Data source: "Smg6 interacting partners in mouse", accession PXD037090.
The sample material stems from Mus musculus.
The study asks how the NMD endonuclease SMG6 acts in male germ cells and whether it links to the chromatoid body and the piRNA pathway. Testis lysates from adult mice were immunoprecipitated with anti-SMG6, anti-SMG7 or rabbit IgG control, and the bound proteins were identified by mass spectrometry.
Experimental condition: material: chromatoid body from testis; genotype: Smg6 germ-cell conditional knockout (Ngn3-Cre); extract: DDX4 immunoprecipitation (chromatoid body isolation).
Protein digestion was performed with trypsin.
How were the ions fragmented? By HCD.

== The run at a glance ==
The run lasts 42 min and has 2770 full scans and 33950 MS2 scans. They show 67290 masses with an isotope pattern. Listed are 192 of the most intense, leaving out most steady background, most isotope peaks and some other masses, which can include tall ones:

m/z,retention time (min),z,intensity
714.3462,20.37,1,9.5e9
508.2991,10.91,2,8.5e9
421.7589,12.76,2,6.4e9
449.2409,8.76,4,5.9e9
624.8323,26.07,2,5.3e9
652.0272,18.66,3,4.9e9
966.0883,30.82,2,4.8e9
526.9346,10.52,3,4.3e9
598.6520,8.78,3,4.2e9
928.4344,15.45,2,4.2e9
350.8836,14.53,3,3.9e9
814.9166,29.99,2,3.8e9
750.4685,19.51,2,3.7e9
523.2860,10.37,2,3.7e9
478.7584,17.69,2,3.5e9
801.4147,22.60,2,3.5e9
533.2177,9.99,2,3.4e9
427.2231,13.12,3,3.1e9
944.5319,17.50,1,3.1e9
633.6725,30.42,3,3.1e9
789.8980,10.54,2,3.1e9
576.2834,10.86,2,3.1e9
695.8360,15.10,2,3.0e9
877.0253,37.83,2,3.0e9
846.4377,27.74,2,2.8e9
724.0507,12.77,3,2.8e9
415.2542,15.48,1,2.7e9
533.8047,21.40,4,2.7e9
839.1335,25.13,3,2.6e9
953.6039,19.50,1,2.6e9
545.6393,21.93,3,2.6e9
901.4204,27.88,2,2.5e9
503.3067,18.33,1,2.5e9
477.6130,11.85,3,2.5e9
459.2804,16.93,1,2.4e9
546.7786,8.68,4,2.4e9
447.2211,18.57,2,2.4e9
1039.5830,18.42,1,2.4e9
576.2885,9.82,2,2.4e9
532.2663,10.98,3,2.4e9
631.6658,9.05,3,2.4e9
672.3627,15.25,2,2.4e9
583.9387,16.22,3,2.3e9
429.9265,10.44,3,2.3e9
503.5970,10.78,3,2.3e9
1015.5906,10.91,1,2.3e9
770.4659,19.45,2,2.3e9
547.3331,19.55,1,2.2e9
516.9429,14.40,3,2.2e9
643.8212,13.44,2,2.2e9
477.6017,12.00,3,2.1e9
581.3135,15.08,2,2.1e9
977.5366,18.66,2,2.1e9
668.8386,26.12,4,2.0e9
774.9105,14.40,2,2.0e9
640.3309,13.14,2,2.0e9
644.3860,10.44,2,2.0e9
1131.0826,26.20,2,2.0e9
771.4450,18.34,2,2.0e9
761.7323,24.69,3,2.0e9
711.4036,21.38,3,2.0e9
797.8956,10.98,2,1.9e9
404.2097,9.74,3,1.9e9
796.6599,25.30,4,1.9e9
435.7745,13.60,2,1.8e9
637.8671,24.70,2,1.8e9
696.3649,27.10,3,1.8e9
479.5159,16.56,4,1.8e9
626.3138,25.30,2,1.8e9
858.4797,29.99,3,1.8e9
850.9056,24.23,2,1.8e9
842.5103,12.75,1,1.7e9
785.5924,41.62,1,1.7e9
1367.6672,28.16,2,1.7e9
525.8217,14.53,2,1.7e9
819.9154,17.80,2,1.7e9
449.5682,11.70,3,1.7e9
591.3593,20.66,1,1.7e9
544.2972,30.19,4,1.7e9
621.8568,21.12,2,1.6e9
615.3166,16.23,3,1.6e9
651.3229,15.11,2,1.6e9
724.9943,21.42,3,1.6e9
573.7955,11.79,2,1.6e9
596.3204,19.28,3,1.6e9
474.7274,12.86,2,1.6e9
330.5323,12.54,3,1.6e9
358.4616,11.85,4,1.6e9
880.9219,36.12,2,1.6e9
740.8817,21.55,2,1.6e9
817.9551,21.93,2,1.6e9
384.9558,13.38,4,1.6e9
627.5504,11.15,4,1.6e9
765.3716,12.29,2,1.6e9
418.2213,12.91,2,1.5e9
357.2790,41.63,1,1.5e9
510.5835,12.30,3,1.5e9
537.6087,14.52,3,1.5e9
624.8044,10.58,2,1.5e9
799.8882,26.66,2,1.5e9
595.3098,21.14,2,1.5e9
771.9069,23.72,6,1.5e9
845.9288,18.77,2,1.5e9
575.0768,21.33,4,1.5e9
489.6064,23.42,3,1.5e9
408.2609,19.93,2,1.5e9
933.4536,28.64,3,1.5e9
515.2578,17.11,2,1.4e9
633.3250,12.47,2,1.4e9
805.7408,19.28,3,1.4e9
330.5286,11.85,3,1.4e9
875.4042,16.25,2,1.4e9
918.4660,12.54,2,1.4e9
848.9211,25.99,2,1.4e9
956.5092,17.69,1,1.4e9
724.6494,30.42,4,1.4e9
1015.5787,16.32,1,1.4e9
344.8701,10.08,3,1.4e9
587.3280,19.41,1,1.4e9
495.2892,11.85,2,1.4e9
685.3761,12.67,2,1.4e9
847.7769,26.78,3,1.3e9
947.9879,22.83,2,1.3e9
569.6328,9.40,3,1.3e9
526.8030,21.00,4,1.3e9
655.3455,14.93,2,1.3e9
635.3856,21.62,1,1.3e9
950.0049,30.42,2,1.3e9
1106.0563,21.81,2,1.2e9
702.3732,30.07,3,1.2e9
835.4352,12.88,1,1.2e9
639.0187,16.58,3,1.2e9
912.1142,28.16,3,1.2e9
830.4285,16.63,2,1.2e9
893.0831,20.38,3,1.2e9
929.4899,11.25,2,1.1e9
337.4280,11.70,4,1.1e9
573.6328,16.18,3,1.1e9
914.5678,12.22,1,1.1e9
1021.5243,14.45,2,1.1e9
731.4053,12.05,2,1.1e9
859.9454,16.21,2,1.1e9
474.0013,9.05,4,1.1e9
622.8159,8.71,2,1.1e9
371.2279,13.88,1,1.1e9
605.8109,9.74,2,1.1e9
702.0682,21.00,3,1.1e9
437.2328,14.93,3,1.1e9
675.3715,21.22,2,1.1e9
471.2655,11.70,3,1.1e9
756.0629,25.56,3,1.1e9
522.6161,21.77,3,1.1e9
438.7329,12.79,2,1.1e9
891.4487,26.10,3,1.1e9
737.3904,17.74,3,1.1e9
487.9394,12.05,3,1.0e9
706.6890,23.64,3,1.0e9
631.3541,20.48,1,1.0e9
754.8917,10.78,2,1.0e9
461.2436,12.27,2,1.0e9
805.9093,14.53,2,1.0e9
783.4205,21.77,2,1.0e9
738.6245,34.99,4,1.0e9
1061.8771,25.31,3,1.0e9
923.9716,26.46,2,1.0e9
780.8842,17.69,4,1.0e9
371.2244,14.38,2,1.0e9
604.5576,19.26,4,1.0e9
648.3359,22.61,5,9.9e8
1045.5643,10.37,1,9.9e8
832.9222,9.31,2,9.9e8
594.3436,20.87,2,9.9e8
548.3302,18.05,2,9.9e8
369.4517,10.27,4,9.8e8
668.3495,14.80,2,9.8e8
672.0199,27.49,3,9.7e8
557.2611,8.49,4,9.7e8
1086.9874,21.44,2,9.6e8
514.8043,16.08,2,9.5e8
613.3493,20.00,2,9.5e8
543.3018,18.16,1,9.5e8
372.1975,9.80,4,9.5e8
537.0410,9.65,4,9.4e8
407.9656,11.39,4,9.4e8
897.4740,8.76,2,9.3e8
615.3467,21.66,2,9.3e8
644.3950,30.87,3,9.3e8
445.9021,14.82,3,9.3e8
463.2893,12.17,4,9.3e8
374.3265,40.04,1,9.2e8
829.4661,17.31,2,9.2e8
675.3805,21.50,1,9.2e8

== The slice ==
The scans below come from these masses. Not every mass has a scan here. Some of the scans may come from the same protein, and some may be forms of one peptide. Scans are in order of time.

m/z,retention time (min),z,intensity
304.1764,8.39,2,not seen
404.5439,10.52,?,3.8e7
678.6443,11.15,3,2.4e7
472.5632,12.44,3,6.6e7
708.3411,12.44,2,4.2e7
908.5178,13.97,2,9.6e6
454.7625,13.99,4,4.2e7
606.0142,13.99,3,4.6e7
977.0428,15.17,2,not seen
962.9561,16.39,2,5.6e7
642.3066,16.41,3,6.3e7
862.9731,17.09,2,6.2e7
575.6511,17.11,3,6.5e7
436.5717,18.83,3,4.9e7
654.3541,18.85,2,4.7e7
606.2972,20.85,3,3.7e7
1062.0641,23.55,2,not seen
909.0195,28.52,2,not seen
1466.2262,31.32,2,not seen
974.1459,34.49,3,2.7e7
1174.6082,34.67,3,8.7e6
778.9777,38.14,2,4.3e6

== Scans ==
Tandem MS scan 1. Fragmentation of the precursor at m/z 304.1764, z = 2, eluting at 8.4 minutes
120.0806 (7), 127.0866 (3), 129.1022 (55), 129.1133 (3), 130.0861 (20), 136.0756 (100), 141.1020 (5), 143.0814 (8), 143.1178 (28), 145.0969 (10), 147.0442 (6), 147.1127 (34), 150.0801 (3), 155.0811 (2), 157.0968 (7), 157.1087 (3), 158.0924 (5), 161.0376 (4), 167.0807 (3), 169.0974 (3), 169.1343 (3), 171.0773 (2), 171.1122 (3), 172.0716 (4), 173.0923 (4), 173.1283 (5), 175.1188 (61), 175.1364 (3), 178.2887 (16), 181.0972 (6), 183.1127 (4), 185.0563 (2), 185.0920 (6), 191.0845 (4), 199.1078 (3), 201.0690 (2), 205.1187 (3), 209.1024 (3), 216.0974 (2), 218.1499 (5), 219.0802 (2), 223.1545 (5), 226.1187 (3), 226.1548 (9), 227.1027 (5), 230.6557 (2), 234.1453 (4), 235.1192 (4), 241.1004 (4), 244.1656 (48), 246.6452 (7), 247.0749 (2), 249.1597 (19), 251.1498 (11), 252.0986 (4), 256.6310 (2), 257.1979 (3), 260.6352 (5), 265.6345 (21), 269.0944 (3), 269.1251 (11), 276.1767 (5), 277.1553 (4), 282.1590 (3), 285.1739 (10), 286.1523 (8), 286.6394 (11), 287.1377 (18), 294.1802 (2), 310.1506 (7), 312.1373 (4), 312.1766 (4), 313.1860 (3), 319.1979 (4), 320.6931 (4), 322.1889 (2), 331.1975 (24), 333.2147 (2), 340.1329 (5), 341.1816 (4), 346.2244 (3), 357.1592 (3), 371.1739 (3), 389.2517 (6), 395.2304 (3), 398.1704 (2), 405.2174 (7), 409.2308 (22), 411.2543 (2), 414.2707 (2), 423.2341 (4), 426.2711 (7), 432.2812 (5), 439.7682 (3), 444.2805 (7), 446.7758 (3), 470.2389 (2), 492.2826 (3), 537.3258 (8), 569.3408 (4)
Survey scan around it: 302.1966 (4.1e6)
Annotation: no assignments
Matches: unknown

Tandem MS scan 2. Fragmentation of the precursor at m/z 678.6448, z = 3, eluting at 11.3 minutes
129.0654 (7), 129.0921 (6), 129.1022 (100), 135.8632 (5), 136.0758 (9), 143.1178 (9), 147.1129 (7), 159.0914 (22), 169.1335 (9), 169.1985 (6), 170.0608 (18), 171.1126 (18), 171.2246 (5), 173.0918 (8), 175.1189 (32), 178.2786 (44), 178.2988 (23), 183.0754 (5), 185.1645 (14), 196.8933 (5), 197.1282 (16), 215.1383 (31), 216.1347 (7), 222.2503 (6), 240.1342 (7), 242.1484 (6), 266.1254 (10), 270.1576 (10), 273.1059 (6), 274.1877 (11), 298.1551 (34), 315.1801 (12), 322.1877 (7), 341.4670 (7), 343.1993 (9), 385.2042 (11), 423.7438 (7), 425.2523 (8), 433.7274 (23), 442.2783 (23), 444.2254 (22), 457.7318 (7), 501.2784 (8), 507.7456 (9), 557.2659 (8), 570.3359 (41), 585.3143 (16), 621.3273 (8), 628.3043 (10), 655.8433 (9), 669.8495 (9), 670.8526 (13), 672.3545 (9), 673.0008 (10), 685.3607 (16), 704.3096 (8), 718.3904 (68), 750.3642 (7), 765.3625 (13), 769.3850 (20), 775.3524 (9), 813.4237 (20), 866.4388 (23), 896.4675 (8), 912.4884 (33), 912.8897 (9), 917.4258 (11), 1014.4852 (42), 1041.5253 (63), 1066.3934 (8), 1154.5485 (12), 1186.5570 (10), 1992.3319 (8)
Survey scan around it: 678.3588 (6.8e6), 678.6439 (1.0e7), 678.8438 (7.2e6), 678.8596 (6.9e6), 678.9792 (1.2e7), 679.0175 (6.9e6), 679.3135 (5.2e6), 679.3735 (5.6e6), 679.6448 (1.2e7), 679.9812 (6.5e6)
Annotation:
y1: 175.12
y5: 501.28
y7: 672.35
y8: 769.39
y8++: 385.20
y9: 866.44
y9++: 433.73
y12: 1154.55
imm. Y: 136.08
Matches:
#1 AAMGEEYKAGC[Carbamidomethyl]PPGNPTAGR (probable)

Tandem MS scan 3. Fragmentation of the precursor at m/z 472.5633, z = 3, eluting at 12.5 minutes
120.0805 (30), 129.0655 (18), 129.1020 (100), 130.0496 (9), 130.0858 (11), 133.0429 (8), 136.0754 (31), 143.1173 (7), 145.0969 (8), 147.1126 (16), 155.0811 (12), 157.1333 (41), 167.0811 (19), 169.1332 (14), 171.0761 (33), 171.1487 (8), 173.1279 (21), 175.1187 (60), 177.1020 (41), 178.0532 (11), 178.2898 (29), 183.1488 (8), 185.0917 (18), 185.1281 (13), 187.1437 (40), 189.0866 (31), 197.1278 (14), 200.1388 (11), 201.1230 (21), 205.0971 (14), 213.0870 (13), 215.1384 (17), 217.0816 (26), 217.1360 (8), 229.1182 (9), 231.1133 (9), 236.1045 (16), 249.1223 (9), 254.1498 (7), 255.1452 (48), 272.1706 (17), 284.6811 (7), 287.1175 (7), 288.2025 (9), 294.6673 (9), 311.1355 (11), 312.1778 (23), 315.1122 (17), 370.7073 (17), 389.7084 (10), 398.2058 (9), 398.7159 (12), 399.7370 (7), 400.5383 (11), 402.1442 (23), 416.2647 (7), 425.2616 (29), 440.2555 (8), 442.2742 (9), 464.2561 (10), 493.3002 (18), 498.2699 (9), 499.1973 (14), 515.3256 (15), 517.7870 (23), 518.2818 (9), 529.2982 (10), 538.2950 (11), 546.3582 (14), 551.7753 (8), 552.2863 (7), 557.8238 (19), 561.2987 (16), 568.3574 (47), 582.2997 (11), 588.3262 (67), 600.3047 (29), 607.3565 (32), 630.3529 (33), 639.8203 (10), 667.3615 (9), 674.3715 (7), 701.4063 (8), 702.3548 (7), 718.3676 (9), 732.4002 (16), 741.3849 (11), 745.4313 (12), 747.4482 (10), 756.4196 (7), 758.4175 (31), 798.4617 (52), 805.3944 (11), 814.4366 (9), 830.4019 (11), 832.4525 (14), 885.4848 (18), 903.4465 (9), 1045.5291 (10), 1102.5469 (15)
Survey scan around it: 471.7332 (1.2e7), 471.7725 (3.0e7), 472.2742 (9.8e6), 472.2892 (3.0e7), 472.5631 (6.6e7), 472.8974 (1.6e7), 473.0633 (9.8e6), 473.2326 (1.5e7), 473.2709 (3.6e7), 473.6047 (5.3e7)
Annotation:
y1: 175.12
y2: 312.18
y3: 425.26
y4: 588.33
y4++: 294.67
y5: 701.41
y6: 798.46
y6++: 399.74
y7: 885.48
y8: 1045.53
y9: 1102.55
y9++: 551.78
y10++: 600.30
y10+++: 400.54
b2: 217.08
a2: 189.09
int PGC[Carbamidomethyl]: 315.11
int PGC[Carbamidomethyl]S: 402.14
int PGC[Carbamidomethyl]SP: 499.20
imm. C(cam): 133.04
imm. Y: 136.08
Matches:
#1 TDPGC[Carbamidomethyl]SPIYIHR (confident)

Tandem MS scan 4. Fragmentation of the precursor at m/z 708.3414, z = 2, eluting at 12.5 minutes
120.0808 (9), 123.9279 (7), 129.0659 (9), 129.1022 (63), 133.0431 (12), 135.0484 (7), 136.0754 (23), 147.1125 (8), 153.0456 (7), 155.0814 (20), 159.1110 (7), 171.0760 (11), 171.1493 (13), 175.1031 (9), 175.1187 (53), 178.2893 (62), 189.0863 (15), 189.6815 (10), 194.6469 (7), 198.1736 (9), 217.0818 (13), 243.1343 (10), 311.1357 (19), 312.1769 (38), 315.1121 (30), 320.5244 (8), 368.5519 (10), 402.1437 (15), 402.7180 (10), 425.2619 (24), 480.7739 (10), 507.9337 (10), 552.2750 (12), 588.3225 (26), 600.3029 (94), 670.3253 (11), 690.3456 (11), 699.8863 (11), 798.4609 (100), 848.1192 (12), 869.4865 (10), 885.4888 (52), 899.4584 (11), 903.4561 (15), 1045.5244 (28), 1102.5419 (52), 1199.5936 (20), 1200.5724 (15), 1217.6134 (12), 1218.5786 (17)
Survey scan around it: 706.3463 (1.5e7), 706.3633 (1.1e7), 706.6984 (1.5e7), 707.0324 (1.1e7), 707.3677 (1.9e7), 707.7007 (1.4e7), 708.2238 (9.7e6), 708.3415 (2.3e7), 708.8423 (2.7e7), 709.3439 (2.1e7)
Same neutral mass as scan 3, at another charge and at about the same time. Shared peaks include scan 3's y2, y3, y4, y6, y7, y8, y9 and y10++.
Annotation:
y1: 175.12
y2: 312.18
y3: 425.26
y4: 588.32
y6: 798.46
y7: 885.49
y8: 1045.52
y9: 1102.54
y10: 1199.59
y10++: 600.30
b2: 217.08
a2: 189.09
int PG: 155.08
int PGC[Carbamidomethyl]: 315.11
int PGC[Carbamidomethyl]S: 402.14
imm. C(cam): 133.04
imm. Y: 136.08
Matches:
#1 TDPGC[Carbamidomethyl]SPIYIHR (confident)

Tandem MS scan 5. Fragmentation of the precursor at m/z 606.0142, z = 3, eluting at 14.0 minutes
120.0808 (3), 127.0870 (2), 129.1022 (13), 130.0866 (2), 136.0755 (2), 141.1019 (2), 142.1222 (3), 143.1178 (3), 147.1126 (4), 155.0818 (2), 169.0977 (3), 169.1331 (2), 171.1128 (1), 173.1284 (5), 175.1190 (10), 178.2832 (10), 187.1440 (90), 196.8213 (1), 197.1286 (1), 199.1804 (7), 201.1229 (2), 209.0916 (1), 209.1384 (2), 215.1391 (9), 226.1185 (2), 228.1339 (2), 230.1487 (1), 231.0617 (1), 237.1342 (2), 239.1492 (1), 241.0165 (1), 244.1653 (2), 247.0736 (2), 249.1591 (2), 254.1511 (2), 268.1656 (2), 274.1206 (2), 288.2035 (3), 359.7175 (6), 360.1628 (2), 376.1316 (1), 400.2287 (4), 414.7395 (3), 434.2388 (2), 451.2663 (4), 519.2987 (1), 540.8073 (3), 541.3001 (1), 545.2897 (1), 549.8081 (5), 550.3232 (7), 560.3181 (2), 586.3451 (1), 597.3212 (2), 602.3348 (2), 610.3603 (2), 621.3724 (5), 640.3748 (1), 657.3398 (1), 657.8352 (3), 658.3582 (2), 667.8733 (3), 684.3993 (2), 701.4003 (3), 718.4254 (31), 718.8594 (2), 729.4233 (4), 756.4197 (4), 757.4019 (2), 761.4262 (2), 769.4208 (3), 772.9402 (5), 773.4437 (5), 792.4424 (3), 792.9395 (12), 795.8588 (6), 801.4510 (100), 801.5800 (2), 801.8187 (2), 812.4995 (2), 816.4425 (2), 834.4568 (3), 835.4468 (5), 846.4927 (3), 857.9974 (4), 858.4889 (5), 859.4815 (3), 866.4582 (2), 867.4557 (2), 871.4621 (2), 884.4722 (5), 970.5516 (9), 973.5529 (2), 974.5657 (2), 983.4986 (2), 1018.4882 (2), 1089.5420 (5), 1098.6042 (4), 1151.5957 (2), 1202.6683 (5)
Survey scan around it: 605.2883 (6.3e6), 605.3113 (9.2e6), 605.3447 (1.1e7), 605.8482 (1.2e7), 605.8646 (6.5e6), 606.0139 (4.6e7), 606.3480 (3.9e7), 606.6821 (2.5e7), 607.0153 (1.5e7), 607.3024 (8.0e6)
Annotation:
y1: 175.12
y2: 288.20
y3: 451.27
y5: 621.37
y6: 718.43
y6++: 359.72
y10: 1202.67
y12++: 729.42
y13++: 772.94
y14++: 801.45
y15++: 858.00
b2: 215.14
b9: 970.55
b10: 1098.60
b10++: 549.81
y3-NH3: 434.24
y6-NH3: 701.40
y14-H2O++: 792.44
y14-NH3++: 792.94
b2-H2O: 197.13
b3-H2O: 254.15
b10-H2O++: 540.81
b10-NH3++: 541.30
a2: 187.14
a3: 244.17
int PA-CO: 141.10
int IG-CO: 143.12
int PA: 169.10
int IG: 171.11
int QP: 226.12
int PAV: 268.17
int GSVR: 400.23
imm. Y: 136.08
y13++ iso1: 773.44
Matches:
#1 TIGSVRPMKQPAVYIR (confident)

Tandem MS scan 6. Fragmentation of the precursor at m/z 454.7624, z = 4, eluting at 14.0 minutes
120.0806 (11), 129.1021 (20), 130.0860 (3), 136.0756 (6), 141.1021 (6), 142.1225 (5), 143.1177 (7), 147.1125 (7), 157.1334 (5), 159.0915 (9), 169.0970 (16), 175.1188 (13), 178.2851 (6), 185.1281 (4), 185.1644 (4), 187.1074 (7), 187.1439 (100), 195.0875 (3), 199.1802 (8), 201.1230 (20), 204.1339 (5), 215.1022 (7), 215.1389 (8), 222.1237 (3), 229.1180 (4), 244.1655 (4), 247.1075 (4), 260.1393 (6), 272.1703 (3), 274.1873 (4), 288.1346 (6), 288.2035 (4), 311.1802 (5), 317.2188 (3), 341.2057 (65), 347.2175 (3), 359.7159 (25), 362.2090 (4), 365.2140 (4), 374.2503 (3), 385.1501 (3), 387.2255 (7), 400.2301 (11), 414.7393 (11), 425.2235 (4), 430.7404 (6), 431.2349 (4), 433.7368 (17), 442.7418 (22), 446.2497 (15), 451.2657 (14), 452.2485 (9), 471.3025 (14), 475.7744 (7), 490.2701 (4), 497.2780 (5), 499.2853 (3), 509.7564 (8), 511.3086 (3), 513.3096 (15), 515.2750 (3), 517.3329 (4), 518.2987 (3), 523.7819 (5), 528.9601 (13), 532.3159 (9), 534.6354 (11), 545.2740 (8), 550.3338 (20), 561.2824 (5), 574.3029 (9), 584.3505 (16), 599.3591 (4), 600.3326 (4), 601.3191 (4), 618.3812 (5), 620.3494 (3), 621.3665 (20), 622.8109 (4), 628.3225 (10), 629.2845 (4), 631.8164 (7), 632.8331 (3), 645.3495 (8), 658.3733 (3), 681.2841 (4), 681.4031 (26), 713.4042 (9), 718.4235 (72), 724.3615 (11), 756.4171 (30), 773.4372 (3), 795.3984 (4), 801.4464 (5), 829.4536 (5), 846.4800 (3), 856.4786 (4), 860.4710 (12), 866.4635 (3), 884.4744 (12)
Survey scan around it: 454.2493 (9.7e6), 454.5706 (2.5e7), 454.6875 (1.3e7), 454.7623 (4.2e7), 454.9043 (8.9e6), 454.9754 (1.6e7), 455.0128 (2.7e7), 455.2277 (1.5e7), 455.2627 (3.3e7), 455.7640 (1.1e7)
Same neutral mass as scan 5, at another charge and at about the same time. Shared peaks include that scan's b2, y1, y2, y3, y5, y6, y6++ and y14++.
Annotation:
y1: 175.12
y2: 288.20
y3: 451.27
y4: 550.33
y5: 621.37
y6: 718.42
y6++: 359.72
y7: 846.48
y14++: 801.45
y14+++: 534.64
b2: 215.14
y7-NH3: 829.45
a2: 187.14
a3: 244.17
int GSVR: 400.23
imm. Y: 136.08
Matches:
#1 TIGSVRPMKQPAVYIR (confident)

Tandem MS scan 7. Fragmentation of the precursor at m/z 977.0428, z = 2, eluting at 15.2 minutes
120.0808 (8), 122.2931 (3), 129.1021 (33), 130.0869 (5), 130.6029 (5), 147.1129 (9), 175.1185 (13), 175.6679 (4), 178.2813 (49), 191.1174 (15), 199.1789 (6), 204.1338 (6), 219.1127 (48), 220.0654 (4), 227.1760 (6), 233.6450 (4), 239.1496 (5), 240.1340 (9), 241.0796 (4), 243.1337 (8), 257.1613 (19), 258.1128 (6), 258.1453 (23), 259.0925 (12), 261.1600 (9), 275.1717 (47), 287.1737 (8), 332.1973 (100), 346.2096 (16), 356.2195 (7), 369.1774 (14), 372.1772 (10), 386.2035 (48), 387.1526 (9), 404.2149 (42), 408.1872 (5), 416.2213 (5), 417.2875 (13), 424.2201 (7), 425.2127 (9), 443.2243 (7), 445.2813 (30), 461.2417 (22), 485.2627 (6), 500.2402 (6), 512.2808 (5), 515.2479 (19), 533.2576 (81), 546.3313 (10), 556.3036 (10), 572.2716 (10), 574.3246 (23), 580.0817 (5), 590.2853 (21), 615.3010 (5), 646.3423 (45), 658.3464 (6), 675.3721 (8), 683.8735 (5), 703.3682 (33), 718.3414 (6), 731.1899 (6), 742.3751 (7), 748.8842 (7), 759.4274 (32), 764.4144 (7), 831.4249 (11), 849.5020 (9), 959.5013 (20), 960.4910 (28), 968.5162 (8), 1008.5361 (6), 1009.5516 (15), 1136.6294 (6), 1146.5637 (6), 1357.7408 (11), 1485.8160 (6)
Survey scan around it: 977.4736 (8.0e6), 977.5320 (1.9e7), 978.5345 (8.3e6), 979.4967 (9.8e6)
Annotation:
y1: 147.11
y2: 204.13
y3: 275.17
y4: 346.21
b7: 764.41
b9: 1008.54
b10: 1136.63
y1-H2O: 129.10
y1-NH3: 130.09
y3-H2O: 257.16
y3-NH3: 258.15
Matches:
#1 ARAHSIQIMKVEEIAAGK at M+1 (likely)

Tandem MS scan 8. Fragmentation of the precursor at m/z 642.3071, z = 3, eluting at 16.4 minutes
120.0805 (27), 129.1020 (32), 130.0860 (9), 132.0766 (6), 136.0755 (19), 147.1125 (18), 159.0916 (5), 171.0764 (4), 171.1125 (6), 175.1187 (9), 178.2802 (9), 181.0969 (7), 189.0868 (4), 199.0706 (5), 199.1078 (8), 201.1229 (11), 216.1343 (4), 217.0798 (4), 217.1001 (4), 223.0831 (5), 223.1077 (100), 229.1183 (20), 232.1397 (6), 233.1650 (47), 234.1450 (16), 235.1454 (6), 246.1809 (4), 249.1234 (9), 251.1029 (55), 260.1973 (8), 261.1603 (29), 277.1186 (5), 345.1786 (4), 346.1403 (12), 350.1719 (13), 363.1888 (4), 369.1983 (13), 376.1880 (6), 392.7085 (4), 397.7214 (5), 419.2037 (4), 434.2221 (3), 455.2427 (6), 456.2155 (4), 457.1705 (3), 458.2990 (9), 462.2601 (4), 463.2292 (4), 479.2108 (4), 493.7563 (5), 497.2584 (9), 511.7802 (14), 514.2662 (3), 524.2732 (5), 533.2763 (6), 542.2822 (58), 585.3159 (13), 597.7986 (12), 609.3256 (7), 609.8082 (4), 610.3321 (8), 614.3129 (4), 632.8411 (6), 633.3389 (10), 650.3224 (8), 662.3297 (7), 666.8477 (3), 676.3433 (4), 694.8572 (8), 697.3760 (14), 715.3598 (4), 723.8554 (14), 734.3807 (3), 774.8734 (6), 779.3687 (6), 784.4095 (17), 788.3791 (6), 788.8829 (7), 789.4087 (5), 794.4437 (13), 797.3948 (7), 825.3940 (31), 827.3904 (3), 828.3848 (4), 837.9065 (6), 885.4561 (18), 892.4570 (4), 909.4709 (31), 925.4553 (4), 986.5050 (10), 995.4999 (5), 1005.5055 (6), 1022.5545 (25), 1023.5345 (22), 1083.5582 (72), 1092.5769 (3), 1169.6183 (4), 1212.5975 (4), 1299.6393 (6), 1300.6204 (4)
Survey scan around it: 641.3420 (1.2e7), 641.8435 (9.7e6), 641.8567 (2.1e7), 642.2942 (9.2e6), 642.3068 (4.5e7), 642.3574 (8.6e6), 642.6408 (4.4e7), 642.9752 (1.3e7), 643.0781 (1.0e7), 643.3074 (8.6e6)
Annotation:
y1: 175.12
y2: 232.14
y3: 369.20
y4: 497.26
y6: 697.38
y7: 784.41
y7++: 392.71
y8: 885.46
y9: 986.51
y9++: 493.76
y10: 1083.56
y10++: 542.28
y11: 1212.60
y12: 1299.64
y12++: 650.32
y13++: 723.86
y14++: 788.38
y15++: 837.91
b2: 251.10
b3: 350.17
b4: 479.21
y8-H2O++: 434.22
y10-H2O++: 533.28
y11-H2O++: 597.80
y14-H2O++: 779.37
a2: 223.11
int TS-H2O: 171.08
int PT-CO: 171.11
int PT-H2O: 181.10
int TS: 189.09
int PT: 199.11
int SL: 201.12
int VE: 229.12
int EF-CO: 249.12
int EF: 277.12
int VEF: 376.19
imm. F: 120.08
imm. Y: 136.08
y14++ iso1: 788.88
Matches:
#1 SYVEFSEPTTSSLQHGR (confident)
Further peaks fit a co-eluting peptide: RFDVSGYPTLK (2+), giving y1 147.11, y2 260.20, b3 419.20, y4 458.30, b6 662.33, b7 825.39

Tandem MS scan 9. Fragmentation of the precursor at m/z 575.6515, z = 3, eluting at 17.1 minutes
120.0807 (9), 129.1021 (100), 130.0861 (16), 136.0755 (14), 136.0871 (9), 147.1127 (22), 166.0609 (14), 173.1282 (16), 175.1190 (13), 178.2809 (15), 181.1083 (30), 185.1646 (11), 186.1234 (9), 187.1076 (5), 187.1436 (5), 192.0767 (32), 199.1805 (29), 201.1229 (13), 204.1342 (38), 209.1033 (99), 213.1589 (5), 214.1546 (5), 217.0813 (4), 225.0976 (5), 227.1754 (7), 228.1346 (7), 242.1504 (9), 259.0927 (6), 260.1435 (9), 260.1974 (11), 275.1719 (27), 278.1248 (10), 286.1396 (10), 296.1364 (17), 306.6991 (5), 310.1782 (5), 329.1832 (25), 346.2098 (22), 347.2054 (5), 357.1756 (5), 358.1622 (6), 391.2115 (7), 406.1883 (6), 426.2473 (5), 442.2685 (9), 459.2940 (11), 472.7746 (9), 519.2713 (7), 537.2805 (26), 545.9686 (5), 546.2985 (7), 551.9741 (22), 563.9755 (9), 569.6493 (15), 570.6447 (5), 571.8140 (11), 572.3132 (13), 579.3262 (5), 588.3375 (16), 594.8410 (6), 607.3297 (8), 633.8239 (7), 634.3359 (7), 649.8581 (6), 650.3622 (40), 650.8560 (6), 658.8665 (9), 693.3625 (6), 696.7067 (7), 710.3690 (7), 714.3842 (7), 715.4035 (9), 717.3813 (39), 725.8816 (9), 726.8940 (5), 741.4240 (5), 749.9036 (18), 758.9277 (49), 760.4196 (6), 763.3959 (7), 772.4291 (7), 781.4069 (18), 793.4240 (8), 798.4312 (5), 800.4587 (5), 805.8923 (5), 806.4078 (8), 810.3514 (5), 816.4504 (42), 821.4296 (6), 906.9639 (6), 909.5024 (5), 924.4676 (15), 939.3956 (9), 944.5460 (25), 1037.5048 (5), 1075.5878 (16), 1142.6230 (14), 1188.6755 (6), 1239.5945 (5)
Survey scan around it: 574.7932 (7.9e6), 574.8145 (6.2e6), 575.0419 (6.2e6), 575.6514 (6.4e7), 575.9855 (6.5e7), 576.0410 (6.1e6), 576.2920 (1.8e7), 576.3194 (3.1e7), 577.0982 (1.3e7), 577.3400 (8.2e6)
Annotation:
y1: 147.11
y2: 204.13
y3: 275.17
y4: 346.21
y5: 459.29
y6: 588.34
y7: 717.38
y8: 816.45
y9: 944.55
y9++: 472.77
y10: 1075.59
y11: 1188.68
y11++: 594.84
y12++: 658.87
y13++: 715.40
y14++: 758.93
y15+++: 551.97
b2: 209.10
b3: 296.14
b5: 537.28
b6: 650.36
b7: 781.41
b7++: 391.21
b8: 909.50
b11++: 633.82
y1-H2O: 129.10
y1-NH3: 130.09
y2-H2O: 186.12
y2-NH3: 187.11
y4-NH3: 329.18
y5-NH3: 442.27
y8-H2O: 798.43
y12-H2O++: 649.86
b3-H2O: 278.12
b5-H2O: 519.27
b7-H2O: 763.40
a2: 181.11
p-H2O+++: 569.65
int SI-CO: 173.13
int SI: 201.12
int IQ-CO: 214.15
int HS: 225.10
int IQ: 242.15
int EE: 259.09
int MK: 260.14
int VEE: 358.16
Matches:
#1 AHSIQIMKVEEIAAGK (confident)

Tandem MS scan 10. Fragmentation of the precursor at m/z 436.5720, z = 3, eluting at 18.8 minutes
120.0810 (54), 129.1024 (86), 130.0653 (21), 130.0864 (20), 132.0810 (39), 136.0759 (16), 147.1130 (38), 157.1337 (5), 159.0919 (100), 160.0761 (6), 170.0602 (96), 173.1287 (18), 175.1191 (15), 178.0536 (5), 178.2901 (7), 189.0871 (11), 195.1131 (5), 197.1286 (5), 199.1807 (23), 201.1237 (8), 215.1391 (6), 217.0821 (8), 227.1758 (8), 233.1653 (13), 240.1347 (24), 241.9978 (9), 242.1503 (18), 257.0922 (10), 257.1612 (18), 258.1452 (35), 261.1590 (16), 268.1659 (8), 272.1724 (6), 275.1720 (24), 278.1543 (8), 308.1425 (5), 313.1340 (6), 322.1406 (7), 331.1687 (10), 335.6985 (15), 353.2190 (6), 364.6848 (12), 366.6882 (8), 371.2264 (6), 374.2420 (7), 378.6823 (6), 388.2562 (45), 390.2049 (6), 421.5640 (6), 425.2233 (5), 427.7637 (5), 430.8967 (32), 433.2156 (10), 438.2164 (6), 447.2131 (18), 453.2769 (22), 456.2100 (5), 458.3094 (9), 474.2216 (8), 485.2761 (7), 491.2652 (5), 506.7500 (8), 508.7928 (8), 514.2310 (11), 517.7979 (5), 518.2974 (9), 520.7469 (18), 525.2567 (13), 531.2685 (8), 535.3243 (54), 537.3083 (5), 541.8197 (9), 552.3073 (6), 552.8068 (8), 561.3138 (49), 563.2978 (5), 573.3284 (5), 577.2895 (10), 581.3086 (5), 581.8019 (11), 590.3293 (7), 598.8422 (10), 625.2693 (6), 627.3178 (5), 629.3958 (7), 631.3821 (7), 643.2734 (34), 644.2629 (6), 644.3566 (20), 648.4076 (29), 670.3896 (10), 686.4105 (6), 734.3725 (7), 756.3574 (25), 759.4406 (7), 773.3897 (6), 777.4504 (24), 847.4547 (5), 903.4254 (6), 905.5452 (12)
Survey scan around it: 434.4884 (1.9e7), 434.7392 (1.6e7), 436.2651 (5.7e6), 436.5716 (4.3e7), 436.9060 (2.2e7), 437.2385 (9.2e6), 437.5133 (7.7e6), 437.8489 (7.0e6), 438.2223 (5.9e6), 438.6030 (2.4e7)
Annotation:
y1: 147.11
y2: 275.17
y3: 388.26
y4: 535.32
y4++: 268.17
y5: 648.41
y6: 777.45
y7: 905.55
y7++: 453.28
y8++: 517.80
y9++: 561.31
b6: 773.39
y1-H2O: 129.10
y1-NH3: 130.09
y2-H2O: 257.16
y2-NH3: 258.15
y3-NH3: 371.23
y4-NH3: 518.30
y5-NH3: 631.38
y6-H2O: 759.44
y8-H2O++: 508.79
y9-H2O++: 552.31
y9-NH3++: 552.81
b4-NH3: 514.23
b5-NH3: 643.27
b5-NH3++: 322.14
b6-NH3: 756.36
b6-NH3++: 378.68
b7-NH3: 903.43
p-NH3+++: 430.90
int SE-CO: 189.09
int SE: 217.08
int LF-CO: 233.17
int LQ: 242.15
int LF: 261.16
int LFL: 374.24
int ELF: 390.20
int SEKE: 474.22
imm. F: 120.08
imm. W: 159.09
Matches:
#1 WSEKELFLQK (confident)

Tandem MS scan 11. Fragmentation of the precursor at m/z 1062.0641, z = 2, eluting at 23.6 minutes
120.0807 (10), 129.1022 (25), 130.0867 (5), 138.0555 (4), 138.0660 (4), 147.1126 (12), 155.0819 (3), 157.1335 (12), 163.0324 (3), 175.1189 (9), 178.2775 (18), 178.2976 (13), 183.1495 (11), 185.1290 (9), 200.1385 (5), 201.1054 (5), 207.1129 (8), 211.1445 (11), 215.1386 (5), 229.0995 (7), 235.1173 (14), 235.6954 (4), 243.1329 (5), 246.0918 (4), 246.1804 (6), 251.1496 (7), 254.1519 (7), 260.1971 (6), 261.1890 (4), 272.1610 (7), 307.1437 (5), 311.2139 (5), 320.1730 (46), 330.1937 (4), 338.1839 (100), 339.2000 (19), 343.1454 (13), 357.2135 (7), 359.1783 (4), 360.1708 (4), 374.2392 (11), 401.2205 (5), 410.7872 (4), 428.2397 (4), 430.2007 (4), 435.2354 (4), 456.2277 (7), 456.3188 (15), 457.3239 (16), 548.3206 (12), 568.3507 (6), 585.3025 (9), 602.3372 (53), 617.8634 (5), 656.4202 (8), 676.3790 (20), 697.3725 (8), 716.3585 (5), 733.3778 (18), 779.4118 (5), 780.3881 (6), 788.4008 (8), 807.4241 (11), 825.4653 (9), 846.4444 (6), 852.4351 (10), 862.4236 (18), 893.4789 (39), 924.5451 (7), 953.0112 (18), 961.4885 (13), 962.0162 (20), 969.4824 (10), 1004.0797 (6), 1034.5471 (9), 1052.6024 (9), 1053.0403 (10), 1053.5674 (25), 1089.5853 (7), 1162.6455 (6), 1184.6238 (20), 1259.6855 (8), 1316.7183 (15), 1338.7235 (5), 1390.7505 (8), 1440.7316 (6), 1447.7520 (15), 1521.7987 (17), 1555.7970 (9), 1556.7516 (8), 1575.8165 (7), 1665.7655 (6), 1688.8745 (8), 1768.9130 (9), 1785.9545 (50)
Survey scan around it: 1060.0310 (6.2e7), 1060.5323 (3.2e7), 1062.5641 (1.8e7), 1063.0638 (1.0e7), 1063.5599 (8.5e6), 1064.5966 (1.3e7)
Annotation:
y1: 147.11
y2: 260.20
y3: 374.24
y5: 602.34
y6: 733.38
y7: 862.42
y8: 961.49
y9: 1089.59
y11: 1259.69
y12: 1316.72
y13: 1447.75
y14: 1575.82
y14++: 788.40
y15: 1688.87
y16: 1785.95
y16++: 893.48
y17++: 962.02
b3: 338.18
b4: 435.24
b5: 548.32
b6: 676.38
b7: 807.42
b10: 1034.55
b11: 1162.65
b13: 1390.75
b14: 1521.80
y1-H2O: 129.10
y1-NH3: 130.09
y3-NH3: 357.21
y5-NH3: 585.30
y6-NH3: 716.36
y14-H2O++: 779.41
y16-NH3: 1768.91
y17-H2O++: 953.01
b3-H2O: 320.17
b8-H2O: 846.44
p-NH3++: 1053.57
int PL-CO: 183.15
int MP-CO: 201.11
int PL: 211.14
int MP: 229.10
int MN: 246.09
int LH: 251.15
int PMN: 343.15
int MNL: 359.18
int PMNL: 456.23
Matches:
#1 SLHPLQMGGLKVEMPMNLK (confident)

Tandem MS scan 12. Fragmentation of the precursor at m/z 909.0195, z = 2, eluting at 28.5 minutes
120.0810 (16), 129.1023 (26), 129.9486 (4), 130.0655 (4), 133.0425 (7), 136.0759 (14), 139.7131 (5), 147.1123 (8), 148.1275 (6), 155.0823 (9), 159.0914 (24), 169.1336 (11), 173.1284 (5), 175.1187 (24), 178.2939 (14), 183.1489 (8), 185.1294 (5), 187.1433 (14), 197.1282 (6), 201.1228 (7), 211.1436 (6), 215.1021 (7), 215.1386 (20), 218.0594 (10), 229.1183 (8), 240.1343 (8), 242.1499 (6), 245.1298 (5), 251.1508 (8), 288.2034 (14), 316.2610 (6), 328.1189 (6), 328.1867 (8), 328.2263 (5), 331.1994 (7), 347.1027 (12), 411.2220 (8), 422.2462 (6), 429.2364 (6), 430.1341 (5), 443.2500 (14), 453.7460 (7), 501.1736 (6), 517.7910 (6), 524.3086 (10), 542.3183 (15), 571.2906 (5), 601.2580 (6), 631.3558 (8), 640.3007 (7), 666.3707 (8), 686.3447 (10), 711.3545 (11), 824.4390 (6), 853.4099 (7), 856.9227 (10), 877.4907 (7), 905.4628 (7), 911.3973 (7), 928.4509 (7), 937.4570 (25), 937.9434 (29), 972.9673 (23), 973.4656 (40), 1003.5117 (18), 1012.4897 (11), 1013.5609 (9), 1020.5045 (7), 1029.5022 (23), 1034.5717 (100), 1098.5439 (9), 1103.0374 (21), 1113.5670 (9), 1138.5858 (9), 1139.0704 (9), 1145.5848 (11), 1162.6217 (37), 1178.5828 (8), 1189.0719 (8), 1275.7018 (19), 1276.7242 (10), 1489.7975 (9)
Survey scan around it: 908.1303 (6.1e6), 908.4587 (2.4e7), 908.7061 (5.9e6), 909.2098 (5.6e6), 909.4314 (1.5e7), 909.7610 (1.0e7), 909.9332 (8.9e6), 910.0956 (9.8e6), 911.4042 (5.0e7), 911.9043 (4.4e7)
Annotation:
y1: 175.12
y6: 711.35
y7: 824.44
y9: 1034.57
y9++: 517.79
y10: 1162.62
y11: 1275.70
y13: 1489.80
b2: 215.14
b3: 328.23
b4: 443.25
b5: 542.32
b2-H2O: 197.13
b5-H2O: 524.31
a2: 187.14
int IDV: 328.19
Matches:
#1 TLIDVLQPLIAEHQAR (confident)

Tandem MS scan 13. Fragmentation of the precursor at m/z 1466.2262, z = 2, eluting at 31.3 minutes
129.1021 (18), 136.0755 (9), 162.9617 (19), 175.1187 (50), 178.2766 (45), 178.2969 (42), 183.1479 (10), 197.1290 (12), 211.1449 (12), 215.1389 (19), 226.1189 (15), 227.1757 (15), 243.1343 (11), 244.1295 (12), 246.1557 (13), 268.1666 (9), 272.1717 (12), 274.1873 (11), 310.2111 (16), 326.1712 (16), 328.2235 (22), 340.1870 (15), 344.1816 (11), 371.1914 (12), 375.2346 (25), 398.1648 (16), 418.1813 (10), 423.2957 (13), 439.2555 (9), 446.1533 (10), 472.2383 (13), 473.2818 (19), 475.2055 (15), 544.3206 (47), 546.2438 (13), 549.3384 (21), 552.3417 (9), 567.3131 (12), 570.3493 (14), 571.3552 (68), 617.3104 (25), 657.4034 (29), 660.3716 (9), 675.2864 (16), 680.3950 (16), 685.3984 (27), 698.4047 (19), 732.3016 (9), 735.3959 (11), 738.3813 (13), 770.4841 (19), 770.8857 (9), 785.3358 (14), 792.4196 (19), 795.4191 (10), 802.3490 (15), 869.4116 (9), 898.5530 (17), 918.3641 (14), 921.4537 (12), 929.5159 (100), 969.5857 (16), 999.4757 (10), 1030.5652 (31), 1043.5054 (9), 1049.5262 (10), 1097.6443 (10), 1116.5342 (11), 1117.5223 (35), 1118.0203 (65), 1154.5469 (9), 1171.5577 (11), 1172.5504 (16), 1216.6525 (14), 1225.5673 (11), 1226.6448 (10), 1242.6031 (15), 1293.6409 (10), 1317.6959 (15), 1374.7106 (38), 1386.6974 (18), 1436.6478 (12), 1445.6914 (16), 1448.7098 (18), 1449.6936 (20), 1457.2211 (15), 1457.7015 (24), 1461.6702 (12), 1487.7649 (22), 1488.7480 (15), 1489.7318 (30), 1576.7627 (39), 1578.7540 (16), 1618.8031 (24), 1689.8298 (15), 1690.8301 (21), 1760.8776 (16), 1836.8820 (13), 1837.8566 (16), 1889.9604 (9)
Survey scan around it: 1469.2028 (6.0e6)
Annotation:
y1: 175.12
y2: 246.16
y4: 473.28
y5: 544.32
y6: 657.40
y7: 770.48
y8: 898.55
y9: 969.59
y10: 1097.64
y13: 1487.76
y14: 1618.80
y16: 1836.88
y20++: 1117.52
b2: 227.18
b3: 328.22
b5: 570.35
b6: 698.40
y21-H2O++: 1172.55
b3-H2O: 310.21
b4-H2O: 423.30
b5-H2O: 552.34
b6-H2O: 680.40
p-H2O++: 1457.22
p-NH3++: 1457.70
int TLE-H2O: 326.17
int TLE: 344.18
int LEQ: 371.19
int PQGD: 398.16
int TLEQ: 472.24
y20++ iso1: 1118.02
Matches:
#1 LLTLEQPQGDSMMTC[Carbamidomethyl]EQAQLLANLAR (confident)

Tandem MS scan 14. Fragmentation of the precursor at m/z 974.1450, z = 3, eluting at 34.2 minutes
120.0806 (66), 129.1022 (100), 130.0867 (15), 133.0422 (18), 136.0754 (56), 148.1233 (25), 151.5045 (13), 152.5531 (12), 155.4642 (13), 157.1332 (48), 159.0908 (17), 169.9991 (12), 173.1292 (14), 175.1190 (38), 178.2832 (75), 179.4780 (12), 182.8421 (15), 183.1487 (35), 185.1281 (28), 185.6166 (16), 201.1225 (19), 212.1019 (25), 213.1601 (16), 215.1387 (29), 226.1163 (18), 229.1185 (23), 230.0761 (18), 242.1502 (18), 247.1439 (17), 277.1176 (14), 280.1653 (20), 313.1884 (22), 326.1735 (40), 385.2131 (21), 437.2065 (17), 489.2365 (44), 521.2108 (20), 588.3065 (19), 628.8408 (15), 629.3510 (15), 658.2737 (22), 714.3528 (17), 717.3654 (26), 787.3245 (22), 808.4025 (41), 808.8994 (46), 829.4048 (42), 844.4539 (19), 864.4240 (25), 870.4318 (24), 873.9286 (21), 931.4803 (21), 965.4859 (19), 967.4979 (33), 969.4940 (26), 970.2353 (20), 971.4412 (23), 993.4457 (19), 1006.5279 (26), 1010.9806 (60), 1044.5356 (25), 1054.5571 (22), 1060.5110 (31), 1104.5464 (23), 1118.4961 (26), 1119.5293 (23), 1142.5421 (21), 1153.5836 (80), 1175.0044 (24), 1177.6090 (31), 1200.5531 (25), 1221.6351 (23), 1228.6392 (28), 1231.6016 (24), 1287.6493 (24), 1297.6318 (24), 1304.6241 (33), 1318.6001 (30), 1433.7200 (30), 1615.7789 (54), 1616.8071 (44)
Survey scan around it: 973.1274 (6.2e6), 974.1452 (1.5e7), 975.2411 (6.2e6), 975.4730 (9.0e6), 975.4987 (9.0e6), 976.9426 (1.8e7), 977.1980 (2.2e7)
Annotation:
y1: 175.12
y4: 521.21
y5: 658.27
y6: 787.32
y8: 971.44
y9: 1118.50
y10: 1231.60
y11: 1318.60
y14: 1615.78
y14++: 808.40
y17++: 1010.98
y18++: 1060.51
y22++: 1304.62
b2: 185.13
b3: 313.19
b11-H2O: 1287.65
a2: 157.13
int PID: 326.17
int PIDY: 489.24
int PIDYV: 588.31
imm. F: 120.08
imm. C(cam): 133.04
imm. Y: 136.08
y14++ iso1: 808.90
Matches:
#1 ALQPIDYVFEEPSISLFALEHC[Carbamidomethyl]EGR (confident)

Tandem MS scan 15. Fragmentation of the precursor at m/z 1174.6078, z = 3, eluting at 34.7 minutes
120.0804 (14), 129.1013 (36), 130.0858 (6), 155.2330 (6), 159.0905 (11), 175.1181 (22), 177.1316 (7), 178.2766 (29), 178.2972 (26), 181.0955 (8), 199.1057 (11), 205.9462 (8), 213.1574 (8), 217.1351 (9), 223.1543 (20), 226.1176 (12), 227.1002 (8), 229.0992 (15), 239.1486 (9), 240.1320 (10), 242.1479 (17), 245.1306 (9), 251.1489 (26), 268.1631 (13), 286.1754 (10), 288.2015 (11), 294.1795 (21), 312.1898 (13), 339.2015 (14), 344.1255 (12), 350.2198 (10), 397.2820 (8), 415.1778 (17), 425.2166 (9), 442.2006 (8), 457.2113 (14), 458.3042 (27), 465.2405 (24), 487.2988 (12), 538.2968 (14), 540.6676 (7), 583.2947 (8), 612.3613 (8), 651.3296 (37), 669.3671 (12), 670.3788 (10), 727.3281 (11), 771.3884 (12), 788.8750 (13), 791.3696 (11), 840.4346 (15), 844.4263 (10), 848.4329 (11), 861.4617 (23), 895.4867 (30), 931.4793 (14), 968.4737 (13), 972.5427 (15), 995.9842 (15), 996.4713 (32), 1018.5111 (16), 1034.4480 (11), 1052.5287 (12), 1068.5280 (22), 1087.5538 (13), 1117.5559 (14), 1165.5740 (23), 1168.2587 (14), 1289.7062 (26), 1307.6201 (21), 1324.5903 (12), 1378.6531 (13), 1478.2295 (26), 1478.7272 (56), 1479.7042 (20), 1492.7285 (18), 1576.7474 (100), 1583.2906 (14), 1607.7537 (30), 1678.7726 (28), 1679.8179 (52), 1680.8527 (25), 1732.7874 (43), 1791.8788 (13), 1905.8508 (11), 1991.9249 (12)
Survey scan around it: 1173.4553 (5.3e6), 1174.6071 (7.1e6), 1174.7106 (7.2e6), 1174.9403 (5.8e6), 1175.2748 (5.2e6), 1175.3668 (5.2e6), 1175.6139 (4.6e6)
Annotation:
y11: 1034.45
y19: 1732.79
b2: 251.15
b3: 350.22
b4: 465.24
b9: 1018.51
b10: 1165.57
b10++: 583.29
b16++: 895.49
b18++: 972.54
y1-H2O: 129.10
y1-NH3: 130.09
b34-NH3++: 1679.82
a2: 223.15
int IPG: 268.16
imm. F: 120.08
Matches:
#1 HLVDPIDDIFLAAQKIPGISSTGVGDGGNELGMGK (probable)

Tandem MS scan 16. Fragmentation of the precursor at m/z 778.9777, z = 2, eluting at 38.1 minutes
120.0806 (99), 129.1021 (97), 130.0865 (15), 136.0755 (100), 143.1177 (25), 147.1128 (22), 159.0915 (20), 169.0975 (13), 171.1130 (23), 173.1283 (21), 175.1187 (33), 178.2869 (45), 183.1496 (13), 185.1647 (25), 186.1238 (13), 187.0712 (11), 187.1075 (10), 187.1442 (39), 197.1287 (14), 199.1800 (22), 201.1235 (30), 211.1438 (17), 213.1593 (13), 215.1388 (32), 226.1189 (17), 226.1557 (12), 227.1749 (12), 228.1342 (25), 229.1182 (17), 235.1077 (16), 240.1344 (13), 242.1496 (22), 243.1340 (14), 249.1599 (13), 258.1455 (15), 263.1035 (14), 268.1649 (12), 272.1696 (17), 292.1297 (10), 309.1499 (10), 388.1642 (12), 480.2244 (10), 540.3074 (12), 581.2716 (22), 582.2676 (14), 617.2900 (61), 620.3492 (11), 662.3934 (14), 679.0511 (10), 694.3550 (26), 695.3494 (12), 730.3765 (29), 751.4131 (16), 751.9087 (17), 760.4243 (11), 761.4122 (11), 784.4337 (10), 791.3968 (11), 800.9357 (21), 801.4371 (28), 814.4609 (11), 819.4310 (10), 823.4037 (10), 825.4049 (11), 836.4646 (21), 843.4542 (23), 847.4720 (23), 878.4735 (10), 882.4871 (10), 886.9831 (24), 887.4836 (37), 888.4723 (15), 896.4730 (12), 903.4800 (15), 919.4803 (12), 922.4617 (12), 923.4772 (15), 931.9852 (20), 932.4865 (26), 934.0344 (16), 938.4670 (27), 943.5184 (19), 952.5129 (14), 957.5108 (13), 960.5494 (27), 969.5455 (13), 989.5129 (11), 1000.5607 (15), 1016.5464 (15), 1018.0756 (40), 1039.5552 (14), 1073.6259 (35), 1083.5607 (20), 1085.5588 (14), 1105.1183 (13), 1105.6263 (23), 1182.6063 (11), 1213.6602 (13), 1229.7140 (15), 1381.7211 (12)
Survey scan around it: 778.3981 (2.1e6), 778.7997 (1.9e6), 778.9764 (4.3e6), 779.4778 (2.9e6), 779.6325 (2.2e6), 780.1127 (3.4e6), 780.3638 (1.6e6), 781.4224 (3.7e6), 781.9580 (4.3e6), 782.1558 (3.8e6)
Annotation:
y1: 147.11
y5: 620.35
y7: 847.47
y8: 960.55
y9: 1073.63
y11: 1229.71
b2: 215.14
y1-H2O: 129.10
y1-NH3: 130.09
y8-NH3: 943.52
b2-H2O: 197.13
a2: 187.14
Matches:
#1 TLLGVILNISC[Carbamidomethyl]LLK (probable)

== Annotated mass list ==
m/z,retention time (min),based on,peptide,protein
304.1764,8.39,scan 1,unassigned,-
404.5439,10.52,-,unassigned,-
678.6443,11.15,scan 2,AAMGEEYKAGC[Carbamidomethyl]PPGNPTAGR,Wars1
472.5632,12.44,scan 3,TDPGC[Carbamidomethyl]SPIYIHR,Crybg3
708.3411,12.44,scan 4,TDPGC[Carbamidomethyl]SPIYIHR,Crybg3
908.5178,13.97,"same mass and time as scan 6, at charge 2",TIGSVRPMKQPAVYIR,Crybg3
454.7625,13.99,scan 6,TIGSVRPMKQPAVYIR,Crybg3
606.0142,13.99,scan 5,TIGSVRPMKQPAVYIR,Crybg3
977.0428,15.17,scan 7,ARAHSIQIMKVEEIAAGK at M+1 (uncertain),"Rpl18a, if the peptide is right"
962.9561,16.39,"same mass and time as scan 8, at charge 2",SYVEFSEPTTSSLQHGR,Crybg3
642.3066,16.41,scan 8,SYVEFSEPTTSSLQHGR,Crybg3
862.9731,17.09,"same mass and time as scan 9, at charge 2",AHSIQIMKVEEIAAGK,Rpl18a
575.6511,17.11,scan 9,AHSIQIMKVEEIAAGK,Rpl18a
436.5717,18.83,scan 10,WSEKELFLQK,Crybg3
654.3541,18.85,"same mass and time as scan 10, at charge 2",WSEKELFLQK,Crybg3
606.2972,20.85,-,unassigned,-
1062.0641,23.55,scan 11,SLHPLQMGGLKVEMPMNLK,Crybg3
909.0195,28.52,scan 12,TLIDVLQPLIAEHQAR,Wars1
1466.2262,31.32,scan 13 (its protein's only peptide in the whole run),LLTLEQPQGDSMMTC[Carbamidomethyl]EQAQLLANLAR,Comtd1 (rests on one peptide)
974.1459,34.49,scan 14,ALQPIDYVFEEPSISLFALEHC[Carbamidomethyl]EGR,Crybg3
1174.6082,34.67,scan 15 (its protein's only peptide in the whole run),HLVDPIDDIFLAAQKIPGISSTGVGDGGNELGMGK,Dglucy (rests on one peptide)
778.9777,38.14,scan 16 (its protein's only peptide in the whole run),TLLGVILNISC[Carbamidomethyl]LLK,Ube4a (rests on one peptide)

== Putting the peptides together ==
- Scans 2 and 12: 2 peptides of Tryptophan--tRNA ligase, cytoplasmic (Wars1, P32921). These scans cover residues 56-75 and 437-452 of its 481 residues.
- Scans 3, 4, 5, 6, 8, 10, 11 and 14: 6 peptides of Beta/gamma crystallin domain-containing protein 3 (Crybg3, Q80W49). These scans cover residues 229-255, 430-441, 495-513, 776-800 and 861-876 of its 1005 residues.